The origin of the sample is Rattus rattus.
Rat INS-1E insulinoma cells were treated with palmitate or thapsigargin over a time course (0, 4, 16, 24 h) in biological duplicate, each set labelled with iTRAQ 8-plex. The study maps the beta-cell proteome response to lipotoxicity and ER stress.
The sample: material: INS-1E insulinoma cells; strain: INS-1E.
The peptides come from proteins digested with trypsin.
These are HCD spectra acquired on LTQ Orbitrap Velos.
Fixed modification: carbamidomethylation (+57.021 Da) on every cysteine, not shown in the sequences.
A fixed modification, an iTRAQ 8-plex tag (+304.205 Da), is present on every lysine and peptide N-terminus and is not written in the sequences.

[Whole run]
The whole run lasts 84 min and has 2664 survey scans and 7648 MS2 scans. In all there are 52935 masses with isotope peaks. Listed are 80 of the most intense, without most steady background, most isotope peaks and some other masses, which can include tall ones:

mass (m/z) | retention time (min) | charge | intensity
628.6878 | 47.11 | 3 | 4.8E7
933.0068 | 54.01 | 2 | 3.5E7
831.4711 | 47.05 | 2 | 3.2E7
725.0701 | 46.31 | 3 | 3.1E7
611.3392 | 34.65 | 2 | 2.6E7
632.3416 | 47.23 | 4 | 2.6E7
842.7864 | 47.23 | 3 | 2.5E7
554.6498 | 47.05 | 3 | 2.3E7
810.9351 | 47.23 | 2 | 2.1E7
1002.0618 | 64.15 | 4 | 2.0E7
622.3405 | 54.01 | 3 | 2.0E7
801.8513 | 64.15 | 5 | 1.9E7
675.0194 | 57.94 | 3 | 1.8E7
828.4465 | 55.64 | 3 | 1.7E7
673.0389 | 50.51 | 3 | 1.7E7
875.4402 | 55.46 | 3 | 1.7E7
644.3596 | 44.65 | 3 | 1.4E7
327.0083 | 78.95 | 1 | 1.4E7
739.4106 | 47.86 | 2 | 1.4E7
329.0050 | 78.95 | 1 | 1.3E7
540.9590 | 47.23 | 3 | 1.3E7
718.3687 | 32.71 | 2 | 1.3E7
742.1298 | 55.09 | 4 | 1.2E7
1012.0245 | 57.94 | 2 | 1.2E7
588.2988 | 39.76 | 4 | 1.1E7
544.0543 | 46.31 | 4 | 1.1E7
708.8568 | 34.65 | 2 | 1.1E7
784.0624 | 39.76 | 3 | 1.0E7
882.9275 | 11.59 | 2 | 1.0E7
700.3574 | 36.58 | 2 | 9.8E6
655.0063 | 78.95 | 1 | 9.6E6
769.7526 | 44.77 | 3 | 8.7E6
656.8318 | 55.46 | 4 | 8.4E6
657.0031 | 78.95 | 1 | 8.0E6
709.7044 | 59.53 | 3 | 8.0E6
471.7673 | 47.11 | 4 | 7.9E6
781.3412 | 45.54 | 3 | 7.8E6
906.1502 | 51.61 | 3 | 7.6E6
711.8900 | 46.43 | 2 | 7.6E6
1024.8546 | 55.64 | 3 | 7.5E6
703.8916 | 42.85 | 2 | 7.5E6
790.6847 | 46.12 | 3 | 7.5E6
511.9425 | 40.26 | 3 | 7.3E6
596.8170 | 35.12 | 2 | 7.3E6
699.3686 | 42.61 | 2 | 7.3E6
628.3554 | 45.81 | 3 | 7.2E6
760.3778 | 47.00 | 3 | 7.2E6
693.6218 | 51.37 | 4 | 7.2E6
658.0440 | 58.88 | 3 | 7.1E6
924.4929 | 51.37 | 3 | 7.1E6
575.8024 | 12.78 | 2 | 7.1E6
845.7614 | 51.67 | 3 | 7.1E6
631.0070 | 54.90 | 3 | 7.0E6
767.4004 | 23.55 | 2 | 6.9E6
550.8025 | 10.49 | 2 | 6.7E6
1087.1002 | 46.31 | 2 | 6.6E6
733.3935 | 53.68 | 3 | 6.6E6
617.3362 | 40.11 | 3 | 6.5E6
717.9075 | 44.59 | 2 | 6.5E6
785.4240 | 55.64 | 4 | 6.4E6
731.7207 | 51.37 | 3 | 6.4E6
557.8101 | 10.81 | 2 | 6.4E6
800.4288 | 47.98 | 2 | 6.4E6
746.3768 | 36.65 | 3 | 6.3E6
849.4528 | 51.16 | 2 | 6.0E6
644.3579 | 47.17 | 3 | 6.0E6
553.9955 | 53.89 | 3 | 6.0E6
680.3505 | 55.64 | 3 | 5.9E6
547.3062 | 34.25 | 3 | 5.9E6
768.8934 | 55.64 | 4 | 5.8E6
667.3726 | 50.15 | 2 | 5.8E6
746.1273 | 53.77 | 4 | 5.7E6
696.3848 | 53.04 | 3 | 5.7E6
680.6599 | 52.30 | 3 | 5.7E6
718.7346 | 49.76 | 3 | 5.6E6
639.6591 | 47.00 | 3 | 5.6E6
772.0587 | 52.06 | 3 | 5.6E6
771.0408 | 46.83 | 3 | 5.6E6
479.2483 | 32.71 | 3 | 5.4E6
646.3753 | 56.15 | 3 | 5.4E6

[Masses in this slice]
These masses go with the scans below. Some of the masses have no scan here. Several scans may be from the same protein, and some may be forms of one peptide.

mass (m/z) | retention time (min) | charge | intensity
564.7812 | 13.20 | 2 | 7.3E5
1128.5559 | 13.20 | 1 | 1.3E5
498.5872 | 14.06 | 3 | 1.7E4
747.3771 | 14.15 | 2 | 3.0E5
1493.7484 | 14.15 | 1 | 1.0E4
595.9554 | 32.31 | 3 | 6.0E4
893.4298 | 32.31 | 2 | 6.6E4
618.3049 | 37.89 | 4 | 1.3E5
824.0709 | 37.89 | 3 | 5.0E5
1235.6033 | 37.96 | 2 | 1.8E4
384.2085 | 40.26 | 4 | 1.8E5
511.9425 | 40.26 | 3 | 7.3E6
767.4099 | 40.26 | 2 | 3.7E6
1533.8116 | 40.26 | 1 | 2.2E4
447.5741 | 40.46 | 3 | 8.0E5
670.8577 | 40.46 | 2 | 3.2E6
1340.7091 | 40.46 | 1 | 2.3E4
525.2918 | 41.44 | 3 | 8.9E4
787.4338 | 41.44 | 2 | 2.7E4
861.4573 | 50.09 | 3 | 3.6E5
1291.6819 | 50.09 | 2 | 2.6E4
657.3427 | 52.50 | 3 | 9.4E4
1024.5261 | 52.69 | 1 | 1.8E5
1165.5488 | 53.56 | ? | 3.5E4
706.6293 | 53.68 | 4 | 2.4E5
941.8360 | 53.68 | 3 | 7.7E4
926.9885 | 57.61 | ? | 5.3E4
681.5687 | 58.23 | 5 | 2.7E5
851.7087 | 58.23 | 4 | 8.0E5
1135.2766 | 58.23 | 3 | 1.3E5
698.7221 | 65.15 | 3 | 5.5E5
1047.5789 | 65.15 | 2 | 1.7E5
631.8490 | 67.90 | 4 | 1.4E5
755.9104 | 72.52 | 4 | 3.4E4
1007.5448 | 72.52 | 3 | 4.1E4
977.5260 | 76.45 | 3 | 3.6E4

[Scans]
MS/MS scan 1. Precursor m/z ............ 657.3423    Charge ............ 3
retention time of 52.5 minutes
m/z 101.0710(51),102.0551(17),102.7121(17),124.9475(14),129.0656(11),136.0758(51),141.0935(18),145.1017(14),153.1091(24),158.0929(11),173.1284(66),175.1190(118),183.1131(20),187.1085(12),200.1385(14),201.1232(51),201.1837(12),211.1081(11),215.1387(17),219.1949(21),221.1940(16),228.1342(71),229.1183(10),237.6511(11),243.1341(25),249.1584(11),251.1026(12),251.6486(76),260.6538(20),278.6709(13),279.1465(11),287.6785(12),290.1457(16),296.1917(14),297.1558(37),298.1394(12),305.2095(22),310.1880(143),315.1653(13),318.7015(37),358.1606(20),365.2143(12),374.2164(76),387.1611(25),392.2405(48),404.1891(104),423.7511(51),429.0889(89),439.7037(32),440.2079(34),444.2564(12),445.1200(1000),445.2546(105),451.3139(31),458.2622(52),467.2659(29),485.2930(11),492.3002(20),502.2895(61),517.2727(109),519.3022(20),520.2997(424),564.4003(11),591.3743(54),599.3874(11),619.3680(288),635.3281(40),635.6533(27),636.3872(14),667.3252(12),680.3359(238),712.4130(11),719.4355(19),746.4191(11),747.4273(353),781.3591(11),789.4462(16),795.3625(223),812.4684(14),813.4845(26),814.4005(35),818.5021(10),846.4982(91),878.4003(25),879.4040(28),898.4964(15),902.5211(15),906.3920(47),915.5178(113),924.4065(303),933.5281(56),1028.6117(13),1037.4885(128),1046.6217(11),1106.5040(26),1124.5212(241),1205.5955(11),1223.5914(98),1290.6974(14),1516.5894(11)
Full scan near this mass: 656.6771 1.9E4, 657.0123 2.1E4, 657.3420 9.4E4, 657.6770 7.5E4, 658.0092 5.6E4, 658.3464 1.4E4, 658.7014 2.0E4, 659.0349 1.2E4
Possible sequences:
1) SQVQVSLEDYINDR (prob. 99%)
From: Hepatocyte nuclear factor 4-alpha (Hnf4a, P22449, Rattus norvegicus)
Ion assignments:
mz,ion
101.0710,imm. Q
102.0551,imm. E
136.0758,imm. Y
158.0929,y_1-NH3
173.1284,internal SL-CO
175.1190,y_1
183.1131,internal SL-H2O
187.1085,internal VS
200.1385,internal QV-CO
201.1232,internal SL
215.1387,internal LE-CO
228.1342,internal QV
243.1341,internal LE
290.1457,y_2
297.1558,internal QVS-H2O
305.2095,tag ion
315.1653,internal QVS
358.1606,internal LED
387.1611,y_3-NH3
392.2405,b_1
404.1891,y_3
502.2895,b_2-H2O
517.2727,y_4
520.2997,b_2
591.3743,a_3
619.3680,b_3
667.3252,y_11-H2O++
680.3359,y_5
719.4355,a_4
747.4273,b_4
795.3625,y_6
818.5021,a_5
846.4982,b_5
906.3920,y_7-H2O
915.5178,b_6-H2O
924.4065,y_7
933.5281,b_6
1028.6117,b_7-H2O
1037.4885,y_8
1046.6217,b_7
1106.5040,y_9-H2O
1124.5212,y_9
1223.5914,y_10

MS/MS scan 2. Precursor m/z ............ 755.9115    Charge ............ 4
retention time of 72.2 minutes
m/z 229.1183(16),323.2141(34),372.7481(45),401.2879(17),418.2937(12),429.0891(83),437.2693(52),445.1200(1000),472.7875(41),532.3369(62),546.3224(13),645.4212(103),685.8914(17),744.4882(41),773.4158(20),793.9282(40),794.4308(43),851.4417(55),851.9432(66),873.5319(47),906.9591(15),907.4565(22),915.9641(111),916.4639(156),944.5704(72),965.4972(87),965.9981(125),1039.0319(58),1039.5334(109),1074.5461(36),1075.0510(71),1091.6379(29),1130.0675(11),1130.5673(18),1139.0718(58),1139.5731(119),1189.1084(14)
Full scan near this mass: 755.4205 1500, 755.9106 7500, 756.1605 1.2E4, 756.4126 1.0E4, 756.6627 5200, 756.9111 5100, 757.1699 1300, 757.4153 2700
Possible sequences:
1) LNLVEAFVEDSELRQSLQEDLLR (prob. 99%)
From: DNA mismatch repair protein (Msh2, F7FQ51, Rattus norvegicus)
Ion assignments:
mz,ion
401.2879,y_3
418.2937,b_1
532.3369,b_2
645.4212,b_3
685.8914,y_11++
744.4882,b_4
773.4158,y_6
793.9282,y_13++
794.4308,y_13++ isotope
851.4417,y_14++
851.9432,y_14++ isotope
873.5319,b_5
906.9591,y_15-H2O++
907.4565,y_15-NH3++
915.9641,y_15++
916.4639,y_15++ isotope
944.5704,b_6
965.4972,y_16++
965.9981,y_16++ isotope
1039.0319,y_17++
1039.5334,y_17++ isotope
1074.5461,y_18++
1075.0510,y_18++ isotope
1091.6379,b_7
1130.0675,y_19-H2O++
1130.5673,y_19-NH3++
1139.0718,y_19++
1139.5731,y_19++ isotope

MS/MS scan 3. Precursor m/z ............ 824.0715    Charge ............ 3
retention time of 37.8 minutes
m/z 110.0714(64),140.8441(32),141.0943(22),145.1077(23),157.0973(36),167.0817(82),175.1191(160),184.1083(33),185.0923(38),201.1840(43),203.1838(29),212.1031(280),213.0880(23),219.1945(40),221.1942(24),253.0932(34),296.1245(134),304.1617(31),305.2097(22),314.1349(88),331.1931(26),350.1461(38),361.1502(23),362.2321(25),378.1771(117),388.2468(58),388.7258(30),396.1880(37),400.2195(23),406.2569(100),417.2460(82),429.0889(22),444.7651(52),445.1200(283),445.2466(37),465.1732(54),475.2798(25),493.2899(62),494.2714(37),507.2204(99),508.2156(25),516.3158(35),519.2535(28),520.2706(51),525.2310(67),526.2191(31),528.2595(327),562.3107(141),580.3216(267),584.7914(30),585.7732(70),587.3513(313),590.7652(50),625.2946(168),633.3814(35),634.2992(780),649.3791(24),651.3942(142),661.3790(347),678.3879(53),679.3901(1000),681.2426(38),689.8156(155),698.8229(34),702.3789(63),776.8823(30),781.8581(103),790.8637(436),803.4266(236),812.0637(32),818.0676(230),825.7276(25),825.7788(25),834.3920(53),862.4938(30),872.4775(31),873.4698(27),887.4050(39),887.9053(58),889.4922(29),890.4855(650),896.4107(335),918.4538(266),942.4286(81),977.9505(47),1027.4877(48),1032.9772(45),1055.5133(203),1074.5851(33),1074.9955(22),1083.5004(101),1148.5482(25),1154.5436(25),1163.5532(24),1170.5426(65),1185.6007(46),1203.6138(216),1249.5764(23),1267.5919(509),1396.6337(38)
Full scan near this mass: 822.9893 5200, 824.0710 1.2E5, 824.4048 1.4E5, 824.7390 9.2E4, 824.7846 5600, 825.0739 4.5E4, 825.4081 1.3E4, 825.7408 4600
Possible sequences:
1) TSSVPNPSEPDHDTDAVLER (prob. 99%)
From: Vir like m6A methyltransferase associated (Virma, D3ZKC9, Rattus norvegicus)
Ion assignments:
mz,ion
110.0714,imm. H
157.0973,internal PS-CO
167.0817,internal PS-H2O
175.1191,y_1
184.1083,internal PN-CO
185.0923,internal PS
212.1031,internal PN
213.0880,internal PD
253.0932,internal DH
296.1245,internal PSE-H2O
304.1617,y_2
305.2097,tag ion
314.1349,internal PSE
350.1461,internal PDH
396.1880,internal PNPS
400.2195,y_3-NH3
406.2569,b_1
417.2460,y_3
465.1732,internal PDHD
475.2798,b_2-H2O
493.2899,b_2
516.3158,y_4
519.2535,y_9-H2O++
525.2310,internal PNPSE
526.2191,internal PSEPD
528.2595,y_9++
562.3107,b_3-H2O
580.3216,b_3
585.7732,y_10++
587.3513,y_5
625.2946,y_11-H2O++
634.2992,y_11++
651.3942,a_4
661.3790,b_4-H2O
679.3901,b_4
681.2426,internal PDHDTD
689.8156,y_12-H2O++
698.8229,y_12++
702.3789,y_6
776.8823,b_12++
781.8581,y_14-H2O++
790.8637,y_14++
803.4266,y_7
818.0676,parent-H2O+++
834.3920,b_13++
862.4938,a_6
872.4775,b_6-H2O
873.4698,b_6-NH3
887.4050,y_16-H2O++
887.9053,y_16-NH3++
890.4855,b_6
896.4107,y_16++
918.4538,y_8
942.4286,b_15++
977.9505,b_16++
1027.4877,b_17++
1032.9772,y_19++
1055.5133,y_9
1148.5482,b_19++
1170.5426,y_10
1185.6007,b_9-H2O
1203.6138,b_9
1249.5764,y_11-H2O
1267.5919,y_11
1396.6337,y_12

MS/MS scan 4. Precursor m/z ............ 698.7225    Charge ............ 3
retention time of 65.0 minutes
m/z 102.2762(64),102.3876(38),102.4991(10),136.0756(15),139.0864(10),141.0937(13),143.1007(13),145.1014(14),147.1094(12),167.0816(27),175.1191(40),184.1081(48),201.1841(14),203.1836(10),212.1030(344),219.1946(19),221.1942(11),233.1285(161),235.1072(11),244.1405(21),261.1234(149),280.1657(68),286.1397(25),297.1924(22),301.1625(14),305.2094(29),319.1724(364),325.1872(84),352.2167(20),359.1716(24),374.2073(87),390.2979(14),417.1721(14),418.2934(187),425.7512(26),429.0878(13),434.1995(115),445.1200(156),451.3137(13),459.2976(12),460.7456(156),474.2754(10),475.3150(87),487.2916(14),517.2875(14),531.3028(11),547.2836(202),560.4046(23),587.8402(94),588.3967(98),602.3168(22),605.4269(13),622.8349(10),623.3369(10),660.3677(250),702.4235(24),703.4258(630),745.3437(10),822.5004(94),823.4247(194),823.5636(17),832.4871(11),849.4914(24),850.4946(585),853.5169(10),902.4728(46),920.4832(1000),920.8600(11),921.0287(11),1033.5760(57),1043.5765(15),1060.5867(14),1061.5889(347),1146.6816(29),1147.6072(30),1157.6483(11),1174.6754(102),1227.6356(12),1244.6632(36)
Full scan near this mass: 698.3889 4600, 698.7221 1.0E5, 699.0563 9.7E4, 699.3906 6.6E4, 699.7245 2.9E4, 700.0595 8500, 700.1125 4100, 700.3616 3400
Possible sequences:
1) LGLDFPNLPYLIDGSR (prob. 99%)
From: Glutathione S-transferase Mu 1 (Gstm1, P04905, Rattus norvegicus)
Ion assignments:
mz,ion
136.0756,imm. Y
175.1191,y_1
184.1081,internal PN-CO
212.1030,internal PN
233.1285,internal PY-CO
244.1405,y_2-H2O
261.1234,internal PY
286.1397,internal GLD
301.1625,y_3-H2O
305.2094,tag ion
319.1724,y_3
325.1872,internal PNL
359.1716,internal FPN
374.2073,internal LPY
390.2979,a_1
417.1721,y_4-NH3
418.2934,b_1
434.1995,y_4
460.7456,y_8++
475.3150,b_2
487.2916,internal LPYL
517.2875,y_9++
547.2836,y_5
560.4046,a_3
588.3967,b_3
602.3168,internal PYLID
622.8349,y_11++
623.3369,y_11++ isotope
660.3677,y_6
703.4258,b_4
822.5004,a_5
823.4247,y_7
832.4871,b_5-H2O
850.4946,b_5
902.4728,y_8-H2O
920.4832,y_8
1033.5760,y_9
1043.5765,b_7-H2O
1061.5889,b_7
1146.6816,a_8
1147.6072,y_10
1157.6483,b_8-NH3
1174.6754,b_8
1227.6356,y_11-NH3
1244.6632,y_11

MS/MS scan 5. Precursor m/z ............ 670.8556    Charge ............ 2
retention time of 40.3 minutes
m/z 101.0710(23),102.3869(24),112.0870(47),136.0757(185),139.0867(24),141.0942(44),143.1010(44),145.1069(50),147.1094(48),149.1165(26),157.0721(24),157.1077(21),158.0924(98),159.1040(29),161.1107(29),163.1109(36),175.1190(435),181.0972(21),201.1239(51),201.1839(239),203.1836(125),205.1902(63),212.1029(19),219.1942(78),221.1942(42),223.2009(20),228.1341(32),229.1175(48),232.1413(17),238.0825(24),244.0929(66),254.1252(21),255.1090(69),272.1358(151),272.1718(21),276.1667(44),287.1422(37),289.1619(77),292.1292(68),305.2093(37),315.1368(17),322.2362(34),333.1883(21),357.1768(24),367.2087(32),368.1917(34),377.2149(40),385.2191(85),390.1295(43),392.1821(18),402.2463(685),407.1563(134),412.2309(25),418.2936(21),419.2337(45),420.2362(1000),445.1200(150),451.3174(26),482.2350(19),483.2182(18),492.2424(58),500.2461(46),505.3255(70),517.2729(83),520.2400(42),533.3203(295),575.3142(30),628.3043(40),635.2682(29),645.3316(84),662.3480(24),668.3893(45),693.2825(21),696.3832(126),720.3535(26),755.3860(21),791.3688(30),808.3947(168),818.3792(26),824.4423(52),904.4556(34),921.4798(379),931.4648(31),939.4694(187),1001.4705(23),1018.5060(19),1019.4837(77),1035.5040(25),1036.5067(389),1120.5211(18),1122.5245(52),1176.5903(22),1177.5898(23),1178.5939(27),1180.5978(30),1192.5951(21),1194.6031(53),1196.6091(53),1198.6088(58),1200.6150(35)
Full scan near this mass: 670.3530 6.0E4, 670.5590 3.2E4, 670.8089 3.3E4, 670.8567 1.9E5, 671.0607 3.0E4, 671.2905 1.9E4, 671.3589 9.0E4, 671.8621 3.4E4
Possible sequences:
1) DIYQDLNR (prob. 99%)
From: DNA mismatch repair protein (Msh2, F7FQ51, Rattus norvegicus)
Ion assignments:
mz,ion
101.0710,imm. Q
112.0870,imm. R-NH3
136.0757,imm. Y
157.1077,y_1-H2O
158.0924,y_1-NH3
175.1190,y_1
201.1239,internal DL-CO
228.1341,internal LN
229.1175,internal DL
244.0929,internal QD
272.1358,y_2-NH3
289.1619,y_2
292.1292,internal YQ
305.2093,tag ion
357.1768,internal QDL
385.2191,y_3-NH3
402.2463,y_3
407.1563,internal YQD
420.2362,b_1
500.2461,y_4-NH3
505.3255,a_2
517.2729,y_4
520.2400,internal IYQD
533.3203,b_2
628.3043,y_5-NH3
645.3316,y_5
662.3480,parent-NH3++
668.3893,a_3
696.3832,b_3
791.3688,y_6-NH3
808.3947,y_6
824.4423,b_4
904.4556,y_7-NH3
921.4798,y_7
939.4694,b_5

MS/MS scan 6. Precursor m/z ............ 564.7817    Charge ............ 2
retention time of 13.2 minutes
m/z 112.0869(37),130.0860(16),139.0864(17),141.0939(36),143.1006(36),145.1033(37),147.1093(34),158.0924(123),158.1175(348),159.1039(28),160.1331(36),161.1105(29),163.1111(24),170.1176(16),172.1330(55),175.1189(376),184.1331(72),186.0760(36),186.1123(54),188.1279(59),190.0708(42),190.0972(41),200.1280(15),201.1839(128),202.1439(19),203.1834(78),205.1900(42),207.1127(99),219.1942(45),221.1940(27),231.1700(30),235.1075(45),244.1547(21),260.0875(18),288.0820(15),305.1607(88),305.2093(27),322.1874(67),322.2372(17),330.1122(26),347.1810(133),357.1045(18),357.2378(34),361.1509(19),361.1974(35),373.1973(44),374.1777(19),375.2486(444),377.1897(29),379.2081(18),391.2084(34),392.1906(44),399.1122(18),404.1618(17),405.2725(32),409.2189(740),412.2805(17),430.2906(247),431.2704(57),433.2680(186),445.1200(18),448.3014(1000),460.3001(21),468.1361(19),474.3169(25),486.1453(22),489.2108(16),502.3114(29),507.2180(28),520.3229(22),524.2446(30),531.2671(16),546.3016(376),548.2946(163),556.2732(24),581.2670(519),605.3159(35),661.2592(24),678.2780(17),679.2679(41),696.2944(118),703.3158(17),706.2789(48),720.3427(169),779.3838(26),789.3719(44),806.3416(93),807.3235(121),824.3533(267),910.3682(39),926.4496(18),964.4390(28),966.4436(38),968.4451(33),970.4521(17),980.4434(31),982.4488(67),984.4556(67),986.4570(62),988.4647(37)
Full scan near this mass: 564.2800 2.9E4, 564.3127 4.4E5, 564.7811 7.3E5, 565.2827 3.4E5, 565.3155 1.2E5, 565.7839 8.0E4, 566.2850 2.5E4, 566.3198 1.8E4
Possible sequences:
1) QDGDSFR (prob. 99%)
From: Cytoplasmic dynein 1 heavy chain 1 (Dync1h1, P38650, Rattus norvegicus)
Ion assignments:
mz,ion
112.0869,imm. R-NH3
158.0924,y_1-NH3
175.1189,y_1
260.0875,internal GDS
288.0820,internal DGD
305.1607,y_2-NH3
305.2093,tag ion
322.1874,y_2
391.2084,y_3-H2O
392.1906,y_3-NH3
405.2725,a_1
409.2189,y_3
433.2680,b_1
507.2180,y_4-NH3
524.2446,y_4
531.2671,b_2-NH3
548.2946,b_2
556.2732,parent-NH3++
581.2670,y_5
605.3159,b_3
678.2780,y_6-H2O
679.2679,y_6-NH3
696.2944,y_6
703.3158,b_4-NH3
720.3427,b_4
789.3719,b_5-H2O

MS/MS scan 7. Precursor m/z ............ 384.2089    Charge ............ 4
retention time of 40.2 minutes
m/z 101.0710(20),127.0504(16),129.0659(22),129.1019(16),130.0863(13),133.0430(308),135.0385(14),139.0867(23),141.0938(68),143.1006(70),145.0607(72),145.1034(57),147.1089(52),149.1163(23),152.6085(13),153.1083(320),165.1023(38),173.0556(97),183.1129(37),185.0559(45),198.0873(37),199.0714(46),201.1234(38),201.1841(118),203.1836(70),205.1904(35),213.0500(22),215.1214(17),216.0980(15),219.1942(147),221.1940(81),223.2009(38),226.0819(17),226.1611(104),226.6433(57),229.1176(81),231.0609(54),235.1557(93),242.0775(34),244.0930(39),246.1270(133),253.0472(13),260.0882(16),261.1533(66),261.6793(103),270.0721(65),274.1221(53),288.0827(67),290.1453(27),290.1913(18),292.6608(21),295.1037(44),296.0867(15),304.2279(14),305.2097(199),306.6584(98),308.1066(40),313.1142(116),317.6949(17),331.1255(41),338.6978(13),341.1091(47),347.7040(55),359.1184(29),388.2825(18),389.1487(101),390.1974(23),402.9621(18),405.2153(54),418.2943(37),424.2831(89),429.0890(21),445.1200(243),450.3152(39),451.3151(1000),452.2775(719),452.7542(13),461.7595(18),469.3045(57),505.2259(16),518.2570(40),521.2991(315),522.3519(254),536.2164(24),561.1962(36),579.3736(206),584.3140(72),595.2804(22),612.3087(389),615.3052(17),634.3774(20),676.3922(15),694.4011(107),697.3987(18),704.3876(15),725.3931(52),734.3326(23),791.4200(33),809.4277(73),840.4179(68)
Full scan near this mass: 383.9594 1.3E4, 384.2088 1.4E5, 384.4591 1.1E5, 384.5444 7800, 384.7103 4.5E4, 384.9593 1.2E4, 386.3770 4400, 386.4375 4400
Possible sequences:
1) FCLDN[Deamidated]GAK (prob. 99%)
From: Phosphoglycerate kinase 1 (Pgk1, P16617, Rattus norvegicus)
Ion assignments:
mz,ion
101.0710,internal GA-CO
129.0659,internal GA
133.0430,imm. C(cam)
145.0607,internal N[Deamidated]G-CO
173.0556,internal N[Deamidated]G
201.1234,internal LD-CO
226.1611,y_1++
229.1176,internal LD
231.0609,internal DN[Deamidated]
244.0930,internal N[Deamidated]GA
246.1270,internal CL-CO
261.6793,y_2++
274.1221,internal CL
288.0827,internal DN[Deamidated]G
290.1913,y_3++
305.2097,tag ion
347.7040,y_4++
359.1184,internal DN[Deamidated]GA
389.1487,internal CLD
405.2153,y_5++
424.2831,a_1
451.3151,y_1
452.2775,b_1
452.7542,y_6-H2O++
461.7595,y_6++
522.3519,y_2
579.3736,y_3
584.3140,a_2
612.3087,b_2
676.3922,y_4-H2O
694.4011,y_4
697.3987,a_3
725.3931,b_3
791.4200,y_5-H2O
809.4277,y_5
840.4179,b_4

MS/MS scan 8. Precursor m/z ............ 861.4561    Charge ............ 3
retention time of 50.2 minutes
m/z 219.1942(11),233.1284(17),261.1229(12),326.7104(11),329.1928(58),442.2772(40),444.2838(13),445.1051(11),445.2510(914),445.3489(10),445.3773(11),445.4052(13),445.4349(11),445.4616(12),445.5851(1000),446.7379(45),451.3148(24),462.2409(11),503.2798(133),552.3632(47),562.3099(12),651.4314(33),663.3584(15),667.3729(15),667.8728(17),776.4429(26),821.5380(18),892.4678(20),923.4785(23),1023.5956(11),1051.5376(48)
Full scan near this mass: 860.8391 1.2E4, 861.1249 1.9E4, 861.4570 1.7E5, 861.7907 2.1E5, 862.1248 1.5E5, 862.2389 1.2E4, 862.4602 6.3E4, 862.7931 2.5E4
Possible sequences:
1) DAATIM[Oxidation]QPYFTSN[Deamidated]GLVTK (prob. 90%)
From: Cytoplasmic dynein 1 heavy chain 1 (Dync1h1, P38650, Rattus norvegicus)
Ion assignments:
mz,ion
451.3148,y_1
552.3632,y_2
562.3099,b_3
651.4314,y_3
663.3584,b_4
776.4429,b_5
821.5380,y_5
923.4785,b_6
1023.5956,y_7
1051.5376,b_7

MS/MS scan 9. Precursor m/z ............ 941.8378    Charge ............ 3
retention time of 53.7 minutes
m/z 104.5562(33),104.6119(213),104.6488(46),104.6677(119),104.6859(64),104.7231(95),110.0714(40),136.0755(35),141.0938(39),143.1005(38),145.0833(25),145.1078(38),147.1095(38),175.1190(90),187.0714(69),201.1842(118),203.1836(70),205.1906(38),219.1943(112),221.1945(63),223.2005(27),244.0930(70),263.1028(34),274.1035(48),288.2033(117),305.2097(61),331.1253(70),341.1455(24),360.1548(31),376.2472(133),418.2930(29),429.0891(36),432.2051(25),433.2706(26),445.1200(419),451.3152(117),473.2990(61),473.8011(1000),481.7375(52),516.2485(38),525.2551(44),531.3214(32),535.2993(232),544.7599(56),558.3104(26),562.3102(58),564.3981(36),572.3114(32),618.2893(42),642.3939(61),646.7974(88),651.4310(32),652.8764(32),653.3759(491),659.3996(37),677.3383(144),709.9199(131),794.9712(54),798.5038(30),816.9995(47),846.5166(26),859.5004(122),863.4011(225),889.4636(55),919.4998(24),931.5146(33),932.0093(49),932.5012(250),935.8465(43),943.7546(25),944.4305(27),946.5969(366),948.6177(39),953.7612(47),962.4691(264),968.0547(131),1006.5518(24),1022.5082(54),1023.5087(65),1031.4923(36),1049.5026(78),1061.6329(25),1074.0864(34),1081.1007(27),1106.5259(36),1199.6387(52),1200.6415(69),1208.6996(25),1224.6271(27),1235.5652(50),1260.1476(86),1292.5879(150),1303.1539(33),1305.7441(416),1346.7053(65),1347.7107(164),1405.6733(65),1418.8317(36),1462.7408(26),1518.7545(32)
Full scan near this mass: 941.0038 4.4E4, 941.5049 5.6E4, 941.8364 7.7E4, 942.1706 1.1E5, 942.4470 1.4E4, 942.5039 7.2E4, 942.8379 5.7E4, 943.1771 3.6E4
Possible sequences:
1) AGEDGEVSGEGLLPFDPKELR (prob. 99%)
From: Activating signal cointegrator 1 complex subunit 3 (Ascc3, F1LPQ2, Rattus norvegicus)
Ion assignments:
mz,ion
175.1190,y_1
187.0714,internal GE
244.0930,internal GEG
263.1028,internal FD
274.1035,internal SGE
288.2033,y_2
305.2097,tag ion
331.1253,internal SGEG
360.1548,internal PFD
376.2472,b_1
433.2706,b_2
473.8011,y_5++
531.3214,y_6++
562.3102,b_3
653.3759,y_8++
659.3996,internal PKE
677.3383,b_4
709.9199,y_9++
794.9712,y_11++
859.5004,y_12++
863.4011,b_6
931.5146,y_14++
932.0093,y_14++ isotope
946.5969,y_5
962.4691,b_7
1031.4923,b_8-H2O
1049.5026,b_8
1061.6329,y_6
1074.0864,y_17++
1106.5259,b_9
1208.6996,y_7
1224.6271,y_20++
1235.5652,b_10
1260.1476,b_19-NH3++
1292.5879,b_11
1305.7441,y_8
1405.6733,b_12
1418.8317,y_9
1518.7545,b_13

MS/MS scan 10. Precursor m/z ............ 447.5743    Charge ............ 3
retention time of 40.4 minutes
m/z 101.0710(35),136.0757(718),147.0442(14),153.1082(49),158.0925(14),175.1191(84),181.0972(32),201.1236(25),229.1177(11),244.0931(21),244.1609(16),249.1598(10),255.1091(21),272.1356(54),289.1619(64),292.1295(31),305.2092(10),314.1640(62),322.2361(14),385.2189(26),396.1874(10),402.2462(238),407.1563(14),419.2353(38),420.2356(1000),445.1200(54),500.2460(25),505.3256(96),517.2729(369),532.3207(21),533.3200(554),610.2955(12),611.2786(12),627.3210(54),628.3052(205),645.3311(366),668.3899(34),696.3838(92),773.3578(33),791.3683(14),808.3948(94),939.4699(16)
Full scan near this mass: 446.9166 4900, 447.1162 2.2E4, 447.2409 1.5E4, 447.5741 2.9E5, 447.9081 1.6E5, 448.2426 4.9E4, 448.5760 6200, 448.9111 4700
The same neutral mass as scan 5, at another charge and at about the same time. Recurring here: scan 5's b_3, b_5, y_1, y_2, y_3, y_4, y_5 and y_6.
Possible sequences:
1) DIYQDLNR (prob. 99%)
From: DNA mismatch repair protein (Msh2, F7FQ51, Rattus norvegicus)
Ion assignments:
mz,ion
101.0710,imm. Q
136.0757,imm. Y
158.0925,y_1-NH3
175.1191,y_1
201.1236,internal DL-CO
229.1177,internal DL
244.0931,internal QD
272.1356,y_2-NH3
289.1619,y_2
292.1295,internal YQ
305.2092,tag ion
314.1640,y_5-H2O++
385.2189,y_3-NH3
396.1874,y_6-NH3++
402.2462,y_3
407.1563,internal YQD
420.2356,b_1
500.2460,y_4-NH3
505.3256,a_2
517.2729,y_4
533.3200,b_2
627.3210,y_5-H2O
628.3052,y_5-NH3
645.3311,y_5
668.3899,a_3
696.3838,b_3
791.3683,y_6-NH3
808.3948,y_6
939.4699,b_5

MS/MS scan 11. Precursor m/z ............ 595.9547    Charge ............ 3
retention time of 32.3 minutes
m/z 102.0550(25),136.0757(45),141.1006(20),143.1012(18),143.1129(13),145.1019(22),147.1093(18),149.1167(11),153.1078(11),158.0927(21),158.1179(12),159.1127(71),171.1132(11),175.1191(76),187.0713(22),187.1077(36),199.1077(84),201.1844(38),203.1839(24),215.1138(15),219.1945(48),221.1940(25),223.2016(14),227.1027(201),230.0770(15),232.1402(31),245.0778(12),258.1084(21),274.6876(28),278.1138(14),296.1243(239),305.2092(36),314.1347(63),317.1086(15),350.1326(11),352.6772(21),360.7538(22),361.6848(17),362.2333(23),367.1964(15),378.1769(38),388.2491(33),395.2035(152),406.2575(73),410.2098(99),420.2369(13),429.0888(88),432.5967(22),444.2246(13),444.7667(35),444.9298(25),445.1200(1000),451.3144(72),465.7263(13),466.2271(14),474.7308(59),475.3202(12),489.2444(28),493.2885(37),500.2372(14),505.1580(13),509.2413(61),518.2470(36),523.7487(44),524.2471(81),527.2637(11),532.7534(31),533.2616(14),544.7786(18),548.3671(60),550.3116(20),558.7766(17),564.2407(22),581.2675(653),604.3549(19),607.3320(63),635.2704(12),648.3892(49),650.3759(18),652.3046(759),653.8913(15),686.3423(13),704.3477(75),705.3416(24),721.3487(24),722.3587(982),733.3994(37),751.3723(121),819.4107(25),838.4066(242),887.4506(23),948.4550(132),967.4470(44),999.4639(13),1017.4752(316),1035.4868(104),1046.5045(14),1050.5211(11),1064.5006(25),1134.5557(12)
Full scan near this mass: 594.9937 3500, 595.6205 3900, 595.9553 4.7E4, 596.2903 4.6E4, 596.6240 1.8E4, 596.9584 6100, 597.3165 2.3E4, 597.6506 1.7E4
Possible sequences:
1) TSGGDPESVAGEYGR (prob. 99%)
From: Eukaryotic translation initiation factor 3 subunit L (Eif3l, G3V7G9, Rattus norvegicus)
Ion assignments:
mz,ion
102.0550,imm. E
136.0757,imm. Y
158.0927,y_1-NH3
159.1127,internal SV-CO
171.1132,internal VA
175.1191,y_1
187.0713,internal GE
187.1077,internal SV
199.1077,internal PE-CO
215.1138,y_2-NH3
227.1027,internal PE
230.0770,internal GGD
232.1402,y_2
258.1084,internal AGE
296.1243,internal PES-H2O
305.2092,tag ion
314.1347,internal PES
317.1086,internal SGGD
350.1326,internal GEY
378.1769,y_3-NH3
395.2035,y_3
406.2575,b_1
493.2885,b_2
523.7487,y_10-H2O++
524.2471,y_4
532.7534,y_10++
533.2616,y_10++ isotope
550.3116,b_3
564.2407,y_5-NH3
581.2675,y_5
607.3320,b_4
652.3046,y_6
704.3477,b_5-H2O
705.3416,b_5-H2O isotope
722.3587,b_5
751.3723,y_7
819.4107,b_6
838.4066,y_8
948.4550,b_7
967.4470,y_9
1017.4752,b_8-H2O
1035.4868,b_8
1064.5006,y_10
1134.5557,b_9

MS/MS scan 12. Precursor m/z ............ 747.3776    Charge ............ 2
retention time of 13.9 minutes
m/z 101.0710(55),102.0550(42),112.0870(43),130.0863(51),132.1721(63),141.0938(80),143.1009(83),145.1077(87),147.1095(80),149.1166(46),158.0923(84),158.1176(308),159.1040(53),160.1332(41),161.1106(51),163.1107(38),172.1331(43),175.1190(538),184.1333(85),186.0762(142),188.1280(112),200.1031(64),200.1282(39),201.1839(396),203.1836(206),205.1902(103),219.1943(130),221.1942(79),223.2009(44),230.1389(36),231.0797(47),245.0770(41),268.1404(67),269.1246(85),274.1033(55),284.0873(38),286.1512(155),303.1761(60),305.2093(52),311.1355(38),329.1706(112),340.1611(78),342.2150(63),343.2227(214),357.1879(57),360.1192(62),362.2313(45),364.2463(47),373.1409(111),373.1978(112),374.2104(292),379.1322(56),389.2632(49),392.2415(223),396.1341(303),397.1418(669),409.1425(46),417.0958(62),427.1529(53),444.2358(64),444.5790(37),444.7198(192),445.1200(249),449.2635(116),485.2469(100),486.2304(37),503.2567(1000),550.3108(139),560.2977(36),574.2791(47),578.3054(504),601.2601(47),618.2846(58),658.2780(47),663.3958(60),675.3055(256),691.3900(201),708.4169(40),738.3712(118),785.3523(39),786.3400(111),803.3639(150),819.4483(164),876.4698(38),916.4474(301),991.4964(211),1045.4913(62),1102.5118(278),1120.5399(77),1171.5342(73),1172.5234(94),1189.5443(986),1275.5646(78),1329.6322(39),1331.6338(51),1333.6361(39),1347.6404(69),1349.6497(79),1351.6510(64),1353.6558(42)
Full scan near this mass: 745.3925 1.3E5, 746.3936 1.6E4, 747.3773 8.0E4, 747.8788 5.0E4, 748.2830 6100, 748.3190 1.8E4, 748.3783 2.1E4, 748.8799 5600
Possible sequences:
1) SGELQGDEAQR (prob. 99%)
From: Solute carrier organic anion transporter family member 3A1 (Slco3a1, Q99N02, Rattus norvegicus)
Ion assignments:
mz,ion
101.0710,imm. Q
102.0550,imm. E
112.0870,imm. R-NH3
158.0923,y_1-NH3
175.1190,y_1
200.1031,internal AQ
245.0770,internal DE
286.1512,y_2-NH3
303.1761,y_2
305.2093,tag ion
357.1879,y_3-NH3
364.2463,a_1
374.2104,y_3
392.2415,b_1
449.2635,b_2
485.2469,y_4-H2O
486.2304,y_4-NH3
503.2567,y_4
550.3108,a_3
560.2977,b_3-H2O
578.3054,b_3
601.2601,y_5-NH3
618.2846,y_5
658.2780,y_6-NH3
663.3958,a_4
675.3055,y_6
691.3900,b_4
738.3712,parent-H2O++
785.3523,y_7-H2O
786.3400,y_7-NH3
803.3639,y_7
819.4483,b_5
876.4698,b_6
916.4474,y_8
991.4964,b_7
1045.4913,y_9
1102.5118,y_10
1120.5399,b_8

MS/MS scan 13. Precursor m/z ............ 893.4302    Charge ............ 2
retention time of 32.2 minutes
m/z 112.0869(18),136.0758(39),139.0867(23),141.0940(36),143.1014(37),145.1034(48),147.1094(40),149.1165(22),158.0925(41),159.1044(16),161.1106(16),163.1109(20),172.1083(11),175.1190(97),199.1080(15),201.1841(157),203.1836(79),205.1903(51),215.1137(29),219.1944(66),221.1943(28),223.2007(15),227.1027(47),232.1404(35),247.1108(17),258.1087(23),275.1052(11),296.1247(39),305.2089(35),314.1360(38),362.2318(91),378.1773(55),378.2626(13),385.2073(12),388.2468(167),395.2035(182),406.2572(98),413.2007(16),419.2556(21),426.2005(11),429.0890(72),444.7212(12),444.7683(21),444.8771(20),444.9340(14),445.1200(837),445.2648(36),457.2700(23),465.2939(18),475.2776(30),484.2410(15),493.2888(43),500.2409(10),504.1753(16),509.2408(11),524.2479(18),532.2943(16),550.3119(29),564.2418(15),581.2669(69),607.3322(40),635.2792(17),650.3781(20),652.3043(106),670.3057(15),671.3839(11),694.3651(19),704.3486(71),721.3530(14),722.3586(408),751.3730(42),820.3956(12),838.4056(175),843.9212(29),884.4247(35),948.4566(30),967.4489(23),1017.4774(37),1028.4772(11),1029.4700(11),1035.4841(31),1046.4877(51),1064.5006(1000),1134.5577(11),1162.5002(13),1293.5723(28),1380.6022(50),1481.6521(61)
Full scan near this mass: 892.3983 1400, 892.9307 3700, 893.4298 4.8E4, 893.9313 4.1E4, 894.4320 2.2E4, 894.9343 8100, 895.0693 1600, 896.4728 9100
The same neutral mass as scan 11, at another charge and at about the same time. The peaks in common include scan 11's y_3, y_4, y_5, y_6, y_7, y_8, y_9 and y_10.
Possible sequences:
1) TSGGDPESVAGEYGR (prob. 99%)
From: Eukaryotic translation initiation factor 3 subunit L (Eif3l, G3V7G9, Rattus norvegicus)
Ion assignments:
mz,ion
112.0869,imm. R-NH3
136.0758,imm. Y
158.0925,y_1-NH3
175.1190,y_1
199.1080,internal PE-CO
215.1137,y_2-NH3
227.1027,internal PE
232.1404,y_2
258.1087,internal AGE
296.1247,internal PES-H2O
305.2089,tag ion
314.1360,internal PES
378.1773,y_3-NH3
378.2626,a_1
395.2035,y_3
406.2572,b_1
413.2007,internal PESV
465.2939,a_2
475.2776,b_2-H2O
484.2410,internal PESVA
493.2888,b_2
524.2479,y_4
550.3119,b_3
564.2418,y_5-NH3
581.2669,y_5
607.3322,b_4
635.2792,y_6-NH3
652.3043,y_6
694.3651,a_5
704.3486,b_5-H2O
722.3586,b_5
751.3730,y_7
820.3956,y_8-H2O
838.4056,y_8
884.4247,parent-H2O++
948.4566,b_7
967.4489,y_9
1017.4774,b_8-H2O
1035.4841,b_8
1046.4877,y_10-H2O
1064.5006,y_10
1134.5577,b_9
1162.5002,y_11-NH3
1293.5723,y_13
1380.6022,y_14

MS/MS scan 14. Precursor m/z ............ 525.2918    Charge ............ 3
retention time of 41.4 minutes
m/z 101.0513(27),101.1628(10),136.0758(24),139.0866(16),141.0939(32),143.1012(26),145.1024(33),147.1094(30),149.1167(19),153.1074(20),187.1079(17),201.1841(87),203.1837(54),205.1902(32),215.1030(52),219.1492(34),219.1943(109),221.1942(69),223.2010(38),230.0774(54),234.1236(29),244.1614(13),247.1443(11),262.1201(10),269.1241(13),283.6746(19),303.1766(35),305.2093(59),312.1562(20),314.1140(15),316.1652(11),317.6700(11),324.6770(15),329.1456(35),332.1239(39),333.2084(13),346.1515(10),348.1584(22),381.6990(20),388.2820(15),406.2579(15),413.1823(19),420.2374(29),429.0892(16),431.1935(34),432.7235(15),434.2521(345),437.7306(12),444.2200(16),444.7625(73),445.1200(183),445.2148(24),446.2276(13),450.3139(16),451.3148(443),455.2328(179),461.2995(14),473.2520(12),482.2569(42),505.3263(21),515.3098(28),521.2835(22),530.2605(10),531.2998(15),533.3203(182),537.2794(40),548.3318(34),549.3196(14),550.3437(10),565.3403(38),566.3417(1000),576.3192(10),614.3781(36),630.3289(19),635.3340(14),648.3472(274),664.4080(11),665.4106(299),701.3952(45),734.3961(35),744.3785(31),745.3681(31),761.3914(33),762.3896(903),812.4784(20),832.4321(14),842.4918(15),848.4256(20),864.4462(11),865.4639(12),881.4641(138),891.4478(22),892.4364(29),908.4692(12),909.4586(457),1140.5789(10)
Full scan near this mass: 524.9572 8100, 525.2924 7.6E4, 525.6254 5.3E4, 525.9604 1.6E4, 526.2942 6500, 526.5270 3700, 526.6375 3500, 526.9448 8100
Possible sequences:
1) EVDNFVDK (prob. 99%)
From: Coatomer subunit delta (Arcn1, Q66H80, Rattus norvegicus)
Ion assignments:
mz,ion
187.1079,internal VD-CO
215.1030,internal VD
219.1492,internal FV-CO
230.0774,internal DN
234.1236,internal NF-CO
247.1443,internal FV
262.1201,internal NF
283.6746,y_2++
305.2093,tag ion
329.1456,internal VDN
333.2084,y_3++
406.2579,a_1
434.2521,b_1
451.3148,y_1
505.3263,a_2
515.3098,b_2-H2O
533.3203,b_2
548.3318,y_2-H2O
549.3196,y_2-NH3
566.3417,y_2
648.3472,b_3
665.4106,y_3
734.3961,a_4
744.3785,b_4-H2O
745.3681,b_4-NH3
762.3896,b_4
812.4784,y_4
881.4641,a_5
891.4478,b_5-H2O
892.4364,b_5-NH3
909.4586,b_5

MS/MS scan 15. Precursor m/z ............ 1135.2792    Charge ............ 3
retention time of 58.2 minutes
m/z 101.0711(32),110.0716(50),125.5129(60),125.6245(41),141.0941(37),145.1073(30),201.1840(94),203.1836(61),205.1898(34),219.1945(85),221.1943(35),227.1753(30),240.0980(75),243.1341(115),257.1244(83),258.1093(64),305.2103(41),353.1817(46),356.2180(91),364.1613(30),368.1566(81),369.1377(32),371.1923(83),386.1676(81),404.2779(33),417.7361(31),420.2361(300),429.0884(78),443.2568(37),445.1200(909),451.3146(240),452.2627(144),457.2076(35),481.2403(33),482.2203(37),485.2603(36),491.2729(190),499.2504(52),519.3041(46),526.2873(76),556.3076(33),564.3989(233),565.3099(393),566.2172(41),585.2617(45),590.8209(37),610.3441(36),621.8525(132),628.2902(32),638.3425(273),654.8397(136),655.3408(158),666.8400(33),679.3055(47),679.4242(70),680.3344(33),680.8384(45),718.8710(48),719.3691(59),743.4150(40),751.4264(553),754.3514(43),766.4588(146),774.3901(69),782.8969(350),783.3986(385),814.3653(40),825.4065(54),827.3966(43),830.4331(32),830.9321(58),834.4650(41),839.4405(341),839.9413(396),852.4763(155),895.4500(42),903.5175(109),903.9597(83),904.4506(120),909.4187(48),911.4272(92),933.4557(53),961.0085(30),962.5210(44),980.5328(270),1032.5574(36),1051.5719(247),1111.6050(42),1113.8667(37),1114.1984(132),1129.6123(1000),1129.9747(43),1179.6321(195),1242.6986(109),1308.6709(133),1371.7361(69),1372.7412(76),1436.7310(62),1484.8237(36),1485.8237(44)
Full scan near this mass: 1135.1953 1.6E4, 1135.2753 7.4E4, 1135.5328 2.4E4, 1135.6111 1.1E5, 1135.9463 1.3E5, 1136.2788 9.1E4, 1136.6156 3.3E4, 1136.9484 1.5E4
Possible sequences:
1) DAFITQAQEQQIELLEIPEHSDIK (prob. 99%)
From: CWF19-like protein 1 (Cwf19l1, A6JHE9, Rattus norvegicus)
Ion assignments:
mz,ion
101.0711,imm. Q
110.0716,imm. H
227.1753,internal LL
240.0980,internal QE-H2O
243.1341,internal IE
257.1244,internal QQ
258.1093,internal QE
305.2103,tag ion
353.1817,internal QIE-H2O
356.2180,internal IEL
364.1613,internal PEH
368.1566,internal QEQ-H2O
371.1923,internal QIE
386.1676,internal QEQ
420.2361,b_1
443.2568,y_5-H2O++
451.3146,y_1
452.2627,y_5++
457.2076,internal QAQE
485.2603,internal ELLE
491.2729,b_2
499.2504,internal EQQI
556.3076,y_7-H2O++
564.3989,y_2
565.3099,y_7++
566.2172,internal PEHSD
610.3441,a_3
621.8525,y_8++
638.3425,b_3
679.3055,internal PEHSDI
679.4242,y_3
751.4264,b_4
766.4588,y_4
834.4650,b_5-H2O
852.4763,b_5
903.5175,y_5
962.5210,b_6-H2O
980.5328,b_6
1032.5574,y_6
1051.5719,b_7
1111.6050,y_7-H2O
1129.6123,y_7
1179.6321,b_8
1242.6986,y_8
1308.6709,b_9
1371.7361,y_9
1372.7412,y_9 isotope
1436.7310,b_10
1484.8237,y_10
1485.8237,y_10 isotope

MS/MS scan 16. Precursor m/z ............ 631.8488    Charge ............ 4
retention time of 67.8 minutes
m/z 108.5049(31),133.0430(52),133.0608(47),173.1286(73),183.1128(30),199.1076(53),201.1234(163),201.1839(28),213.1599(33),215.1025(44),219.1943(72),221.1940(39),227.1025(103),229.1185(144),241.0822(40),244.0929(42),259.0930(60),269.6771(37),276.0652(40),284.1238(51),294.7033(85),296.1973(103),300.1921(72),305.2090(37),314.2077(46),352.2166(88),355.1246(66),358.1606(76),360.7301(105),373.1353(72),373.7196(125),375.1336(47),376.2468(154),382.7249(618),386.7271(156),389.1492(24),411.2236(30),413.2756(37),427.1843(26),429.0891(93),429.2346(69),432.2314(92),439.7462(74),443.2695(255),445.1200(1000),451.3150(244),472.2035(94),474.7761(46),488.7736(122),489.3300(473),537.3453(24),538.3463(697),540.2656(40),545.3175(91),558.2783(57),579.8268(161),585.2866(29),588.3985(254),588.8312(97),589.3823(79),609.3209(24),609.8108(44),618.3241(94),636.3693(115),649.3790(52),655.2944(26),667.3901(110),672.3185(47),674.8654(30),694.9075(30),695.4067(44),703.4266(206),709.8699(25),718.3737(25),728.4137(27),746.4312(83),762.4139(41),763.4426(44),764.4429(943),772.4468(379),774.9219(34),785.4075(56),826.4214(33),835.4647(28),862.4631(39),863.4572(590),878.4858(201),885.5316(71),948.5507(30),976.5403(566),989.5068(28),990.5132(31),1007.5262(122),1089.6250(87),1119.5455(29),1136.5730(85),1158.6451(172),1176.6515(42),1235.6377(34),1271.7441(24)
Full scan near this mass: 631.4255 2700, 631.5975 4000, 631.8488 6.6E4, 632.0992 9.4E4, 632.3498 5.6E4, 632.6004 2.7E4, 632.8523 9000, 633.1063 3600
Possible sequences:
1) AIVDCIISIVEENPESK (prob. 99%)
From: Coatomer subunit gamma-2 (Copg2, D4ABY2, Rattus norvegicus)
Ion assignments:
mz,ion
133.0430,imm. C(cam)
173.1286,internal IS-CO
183.1128,internal IS-H2O
199.1076,internal PE-CO
201.1234,internal IS
213.1599,internal IV
215.1025,internal VD
227.1025,internal PE
229.1185,internal VE
241.0822,internal EE-H2O
244.0929,internal EN
259.0930,internal EE
269.6771,y_2++
276.0652,internal DC
296.1973,internal IIS-H2O
300.1921,internal SIV
305.2090,tag ion
314.2077,internal IIS
355.1246,internal EEN-H2O
358.1606,internal VEE
373.1353,internal EEN
373.7196,y_4-H2O++
375.1336,internal VDC
376.2468,b_1
382.7249,y_4++
389.1492,internal DCI
413.2756,internal ISIV
429.2346,internal SIVE
439.7462,y_5++
451.3150,y_1
472.2035,internal VEEN
489.3300,b_2
538.3463,y_2
588.3985,b_3
609.3209,y_8-H2O++
609.8108,y_8-NH3++
618.3241,y_8++
649.3790,y_3-H2O
667.3901,y_3
674.8654,y_9++
703.4266,b_4
709.8699,y_10-NH3++
718.3737,y_10++
746.4312,y_4-H2O
764.4429,y_4
774.9219,y_11++
835.4647,a_5
863.4572,b_5
878.4858,y_5
948.5507,a_6
976.5403,b_6
1007.5262,y_6
1089.6250,b_7
1119.5455,y_7-NH3
1136.5730,y_7
1158.6451,b_8-H2O
1176.6515,b_8
1235.6377,y_8

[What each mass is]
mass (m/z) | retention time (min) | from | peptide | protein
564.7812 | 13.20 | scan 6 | QDGDSFR | Dync1h1
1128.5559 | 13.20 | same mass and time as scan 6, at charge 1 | QDGDSFR | Dync1h1
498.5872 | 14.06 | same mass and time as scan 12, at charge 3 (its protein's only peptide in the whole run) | SGELQGDEAQR | Slco3a1 (rests on one peptide)
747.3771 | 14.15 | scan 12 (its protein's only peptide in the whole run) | SGELQGDEAQR | Slco3a1 (rests on one peptide)
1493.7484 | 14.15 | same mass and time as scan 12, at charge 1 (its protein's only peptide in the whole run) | SGELQGDEAQR | Slco3a1 (rests on one peptide)
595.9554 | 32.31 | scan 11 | TSGGDPESVAGEYGR | Eif3l
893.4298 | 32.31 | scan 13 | TSGGDPESVAGEYGR | Eif3l
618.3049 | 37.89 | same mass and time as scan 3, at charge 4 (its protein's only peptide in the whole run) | TSSVPNPSEPDHDTDAVLER | Virma (rests on one peptide)
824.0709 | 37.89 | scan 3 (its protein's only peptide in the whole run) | TSSVPNPSEPDHDTDAVLER | Virma (rests on one peptide)
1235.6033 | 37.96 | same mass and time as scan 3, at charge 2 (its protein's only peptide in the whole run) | TSSVPNPSEPDHDTDAVLER | Virma (rests on one peptide)
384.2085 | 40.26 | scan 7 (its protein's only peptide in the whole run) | FCLDN[Deamidated]GAK | Pgk1 (rests on one peptide)
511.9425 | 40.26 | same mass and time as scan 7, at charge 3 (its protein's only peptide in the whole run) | FCLDN[Deamidated]GAK | Pgk1 (rests on one peptide)
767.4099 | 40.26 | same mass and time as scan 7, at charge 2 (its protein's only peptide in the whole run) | FCLDN[Deamidated]GAK | Pgk1 (rests on one peptide)
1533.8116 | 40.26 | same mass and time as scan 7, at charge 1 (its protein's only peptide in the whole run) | FCLDN[Deamidated]GAK | Pgk1 (rests on one peptide)
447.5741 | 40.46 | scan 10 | DIYQDLNR | Msh2
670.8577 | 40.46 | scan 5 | DIYQDLNR | Msh2
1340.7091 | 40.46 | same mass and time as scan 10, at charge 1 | DIYQDLNR | Msh2
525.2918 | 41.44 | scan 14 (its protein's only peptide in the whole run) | EVDNFVDK | Arcn1 (rests on one peptide)
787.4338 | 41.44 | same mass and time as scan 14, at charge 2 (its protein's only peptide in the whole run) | EVDNFVDK | Arcn1 (rests on one peptide)
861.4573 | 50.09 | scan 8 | DAATIM[Oxidation]QPYFTSN[Deamidated]GLVTK | Dync1h1
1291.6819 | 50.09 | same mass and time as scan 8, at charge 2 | DAATIM[Oxidation]QPYFTSN[Deamidated]GLVTK | Dync1h1
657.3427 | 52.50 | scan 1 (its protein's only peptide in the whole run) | SQVQVSLEDYINDR | Hnf4a (rests on one peptide)
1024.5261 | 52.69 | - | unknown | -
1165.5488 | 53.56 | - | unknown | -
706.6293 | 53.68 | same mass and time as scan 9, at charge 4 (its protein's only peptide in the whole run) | AGEDGEVSGEGLLPFDPKELR | Ascc3 (rests on one peptide)
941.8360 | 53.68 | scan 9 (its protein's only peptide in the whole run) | AGEDGEVSGEGLLPFDPKELR | Ascc3 (rests on one peptide)
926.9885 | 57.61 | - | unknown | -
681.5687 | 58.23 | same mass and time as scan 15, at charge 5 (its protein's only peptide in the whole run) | DAFITQAQEQQIELLEIPEHSDIK | Cwf19l1 (rests on one peptide)
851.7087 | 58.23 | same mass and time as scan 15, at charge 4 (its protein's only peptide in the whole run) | DAFITQAQEQQIELLEIPEHSDIK | Cwf19l1 (rests on one peptide)
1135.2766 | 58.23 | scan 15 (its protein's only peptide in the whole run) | DAFITQAQEQQIELLEIPEHSDIK | Cwf19l1 (rests on one peptide)
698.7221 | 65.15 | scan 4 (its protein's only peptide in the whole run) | LGLDFPNLPYLIDGSR | Gstm1 (rests on one peptide)
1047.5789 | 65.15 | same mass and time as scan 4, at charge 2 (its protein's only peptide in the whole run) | LGLDFPNLPYLIDGSR | Gstm1 (rests on one peptide)
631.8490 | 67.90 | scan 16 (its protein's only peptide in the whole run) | AIVDCIISIVEENPESK | Copg2 (rests on one peptide)
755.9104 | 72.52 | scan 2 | LNLVEAFVEDSELRQSLQEDLLR | Msh2
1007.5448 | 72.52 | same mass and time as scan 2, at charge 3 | LNLVEAFVEDSELRQSLQEDLLR | Msh2
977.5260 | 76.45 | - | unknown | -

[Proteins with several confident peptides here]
- Scans 2, 5 and 10: 2 peptides of DNA mismatch repair protein (Msh2, F7FQ51, Rattus norvegicus). These scans cover residues 236-243 and 360-382 of its 933 residues.
- Scans 6 and 8: 2 peptides of Cytoplasmic dynein 1 heavy chain 1 (Dync1h1, P38650, Rattus norvegicus). These scans cover residues 682-688 and 2416-2433 of its 4644 residues.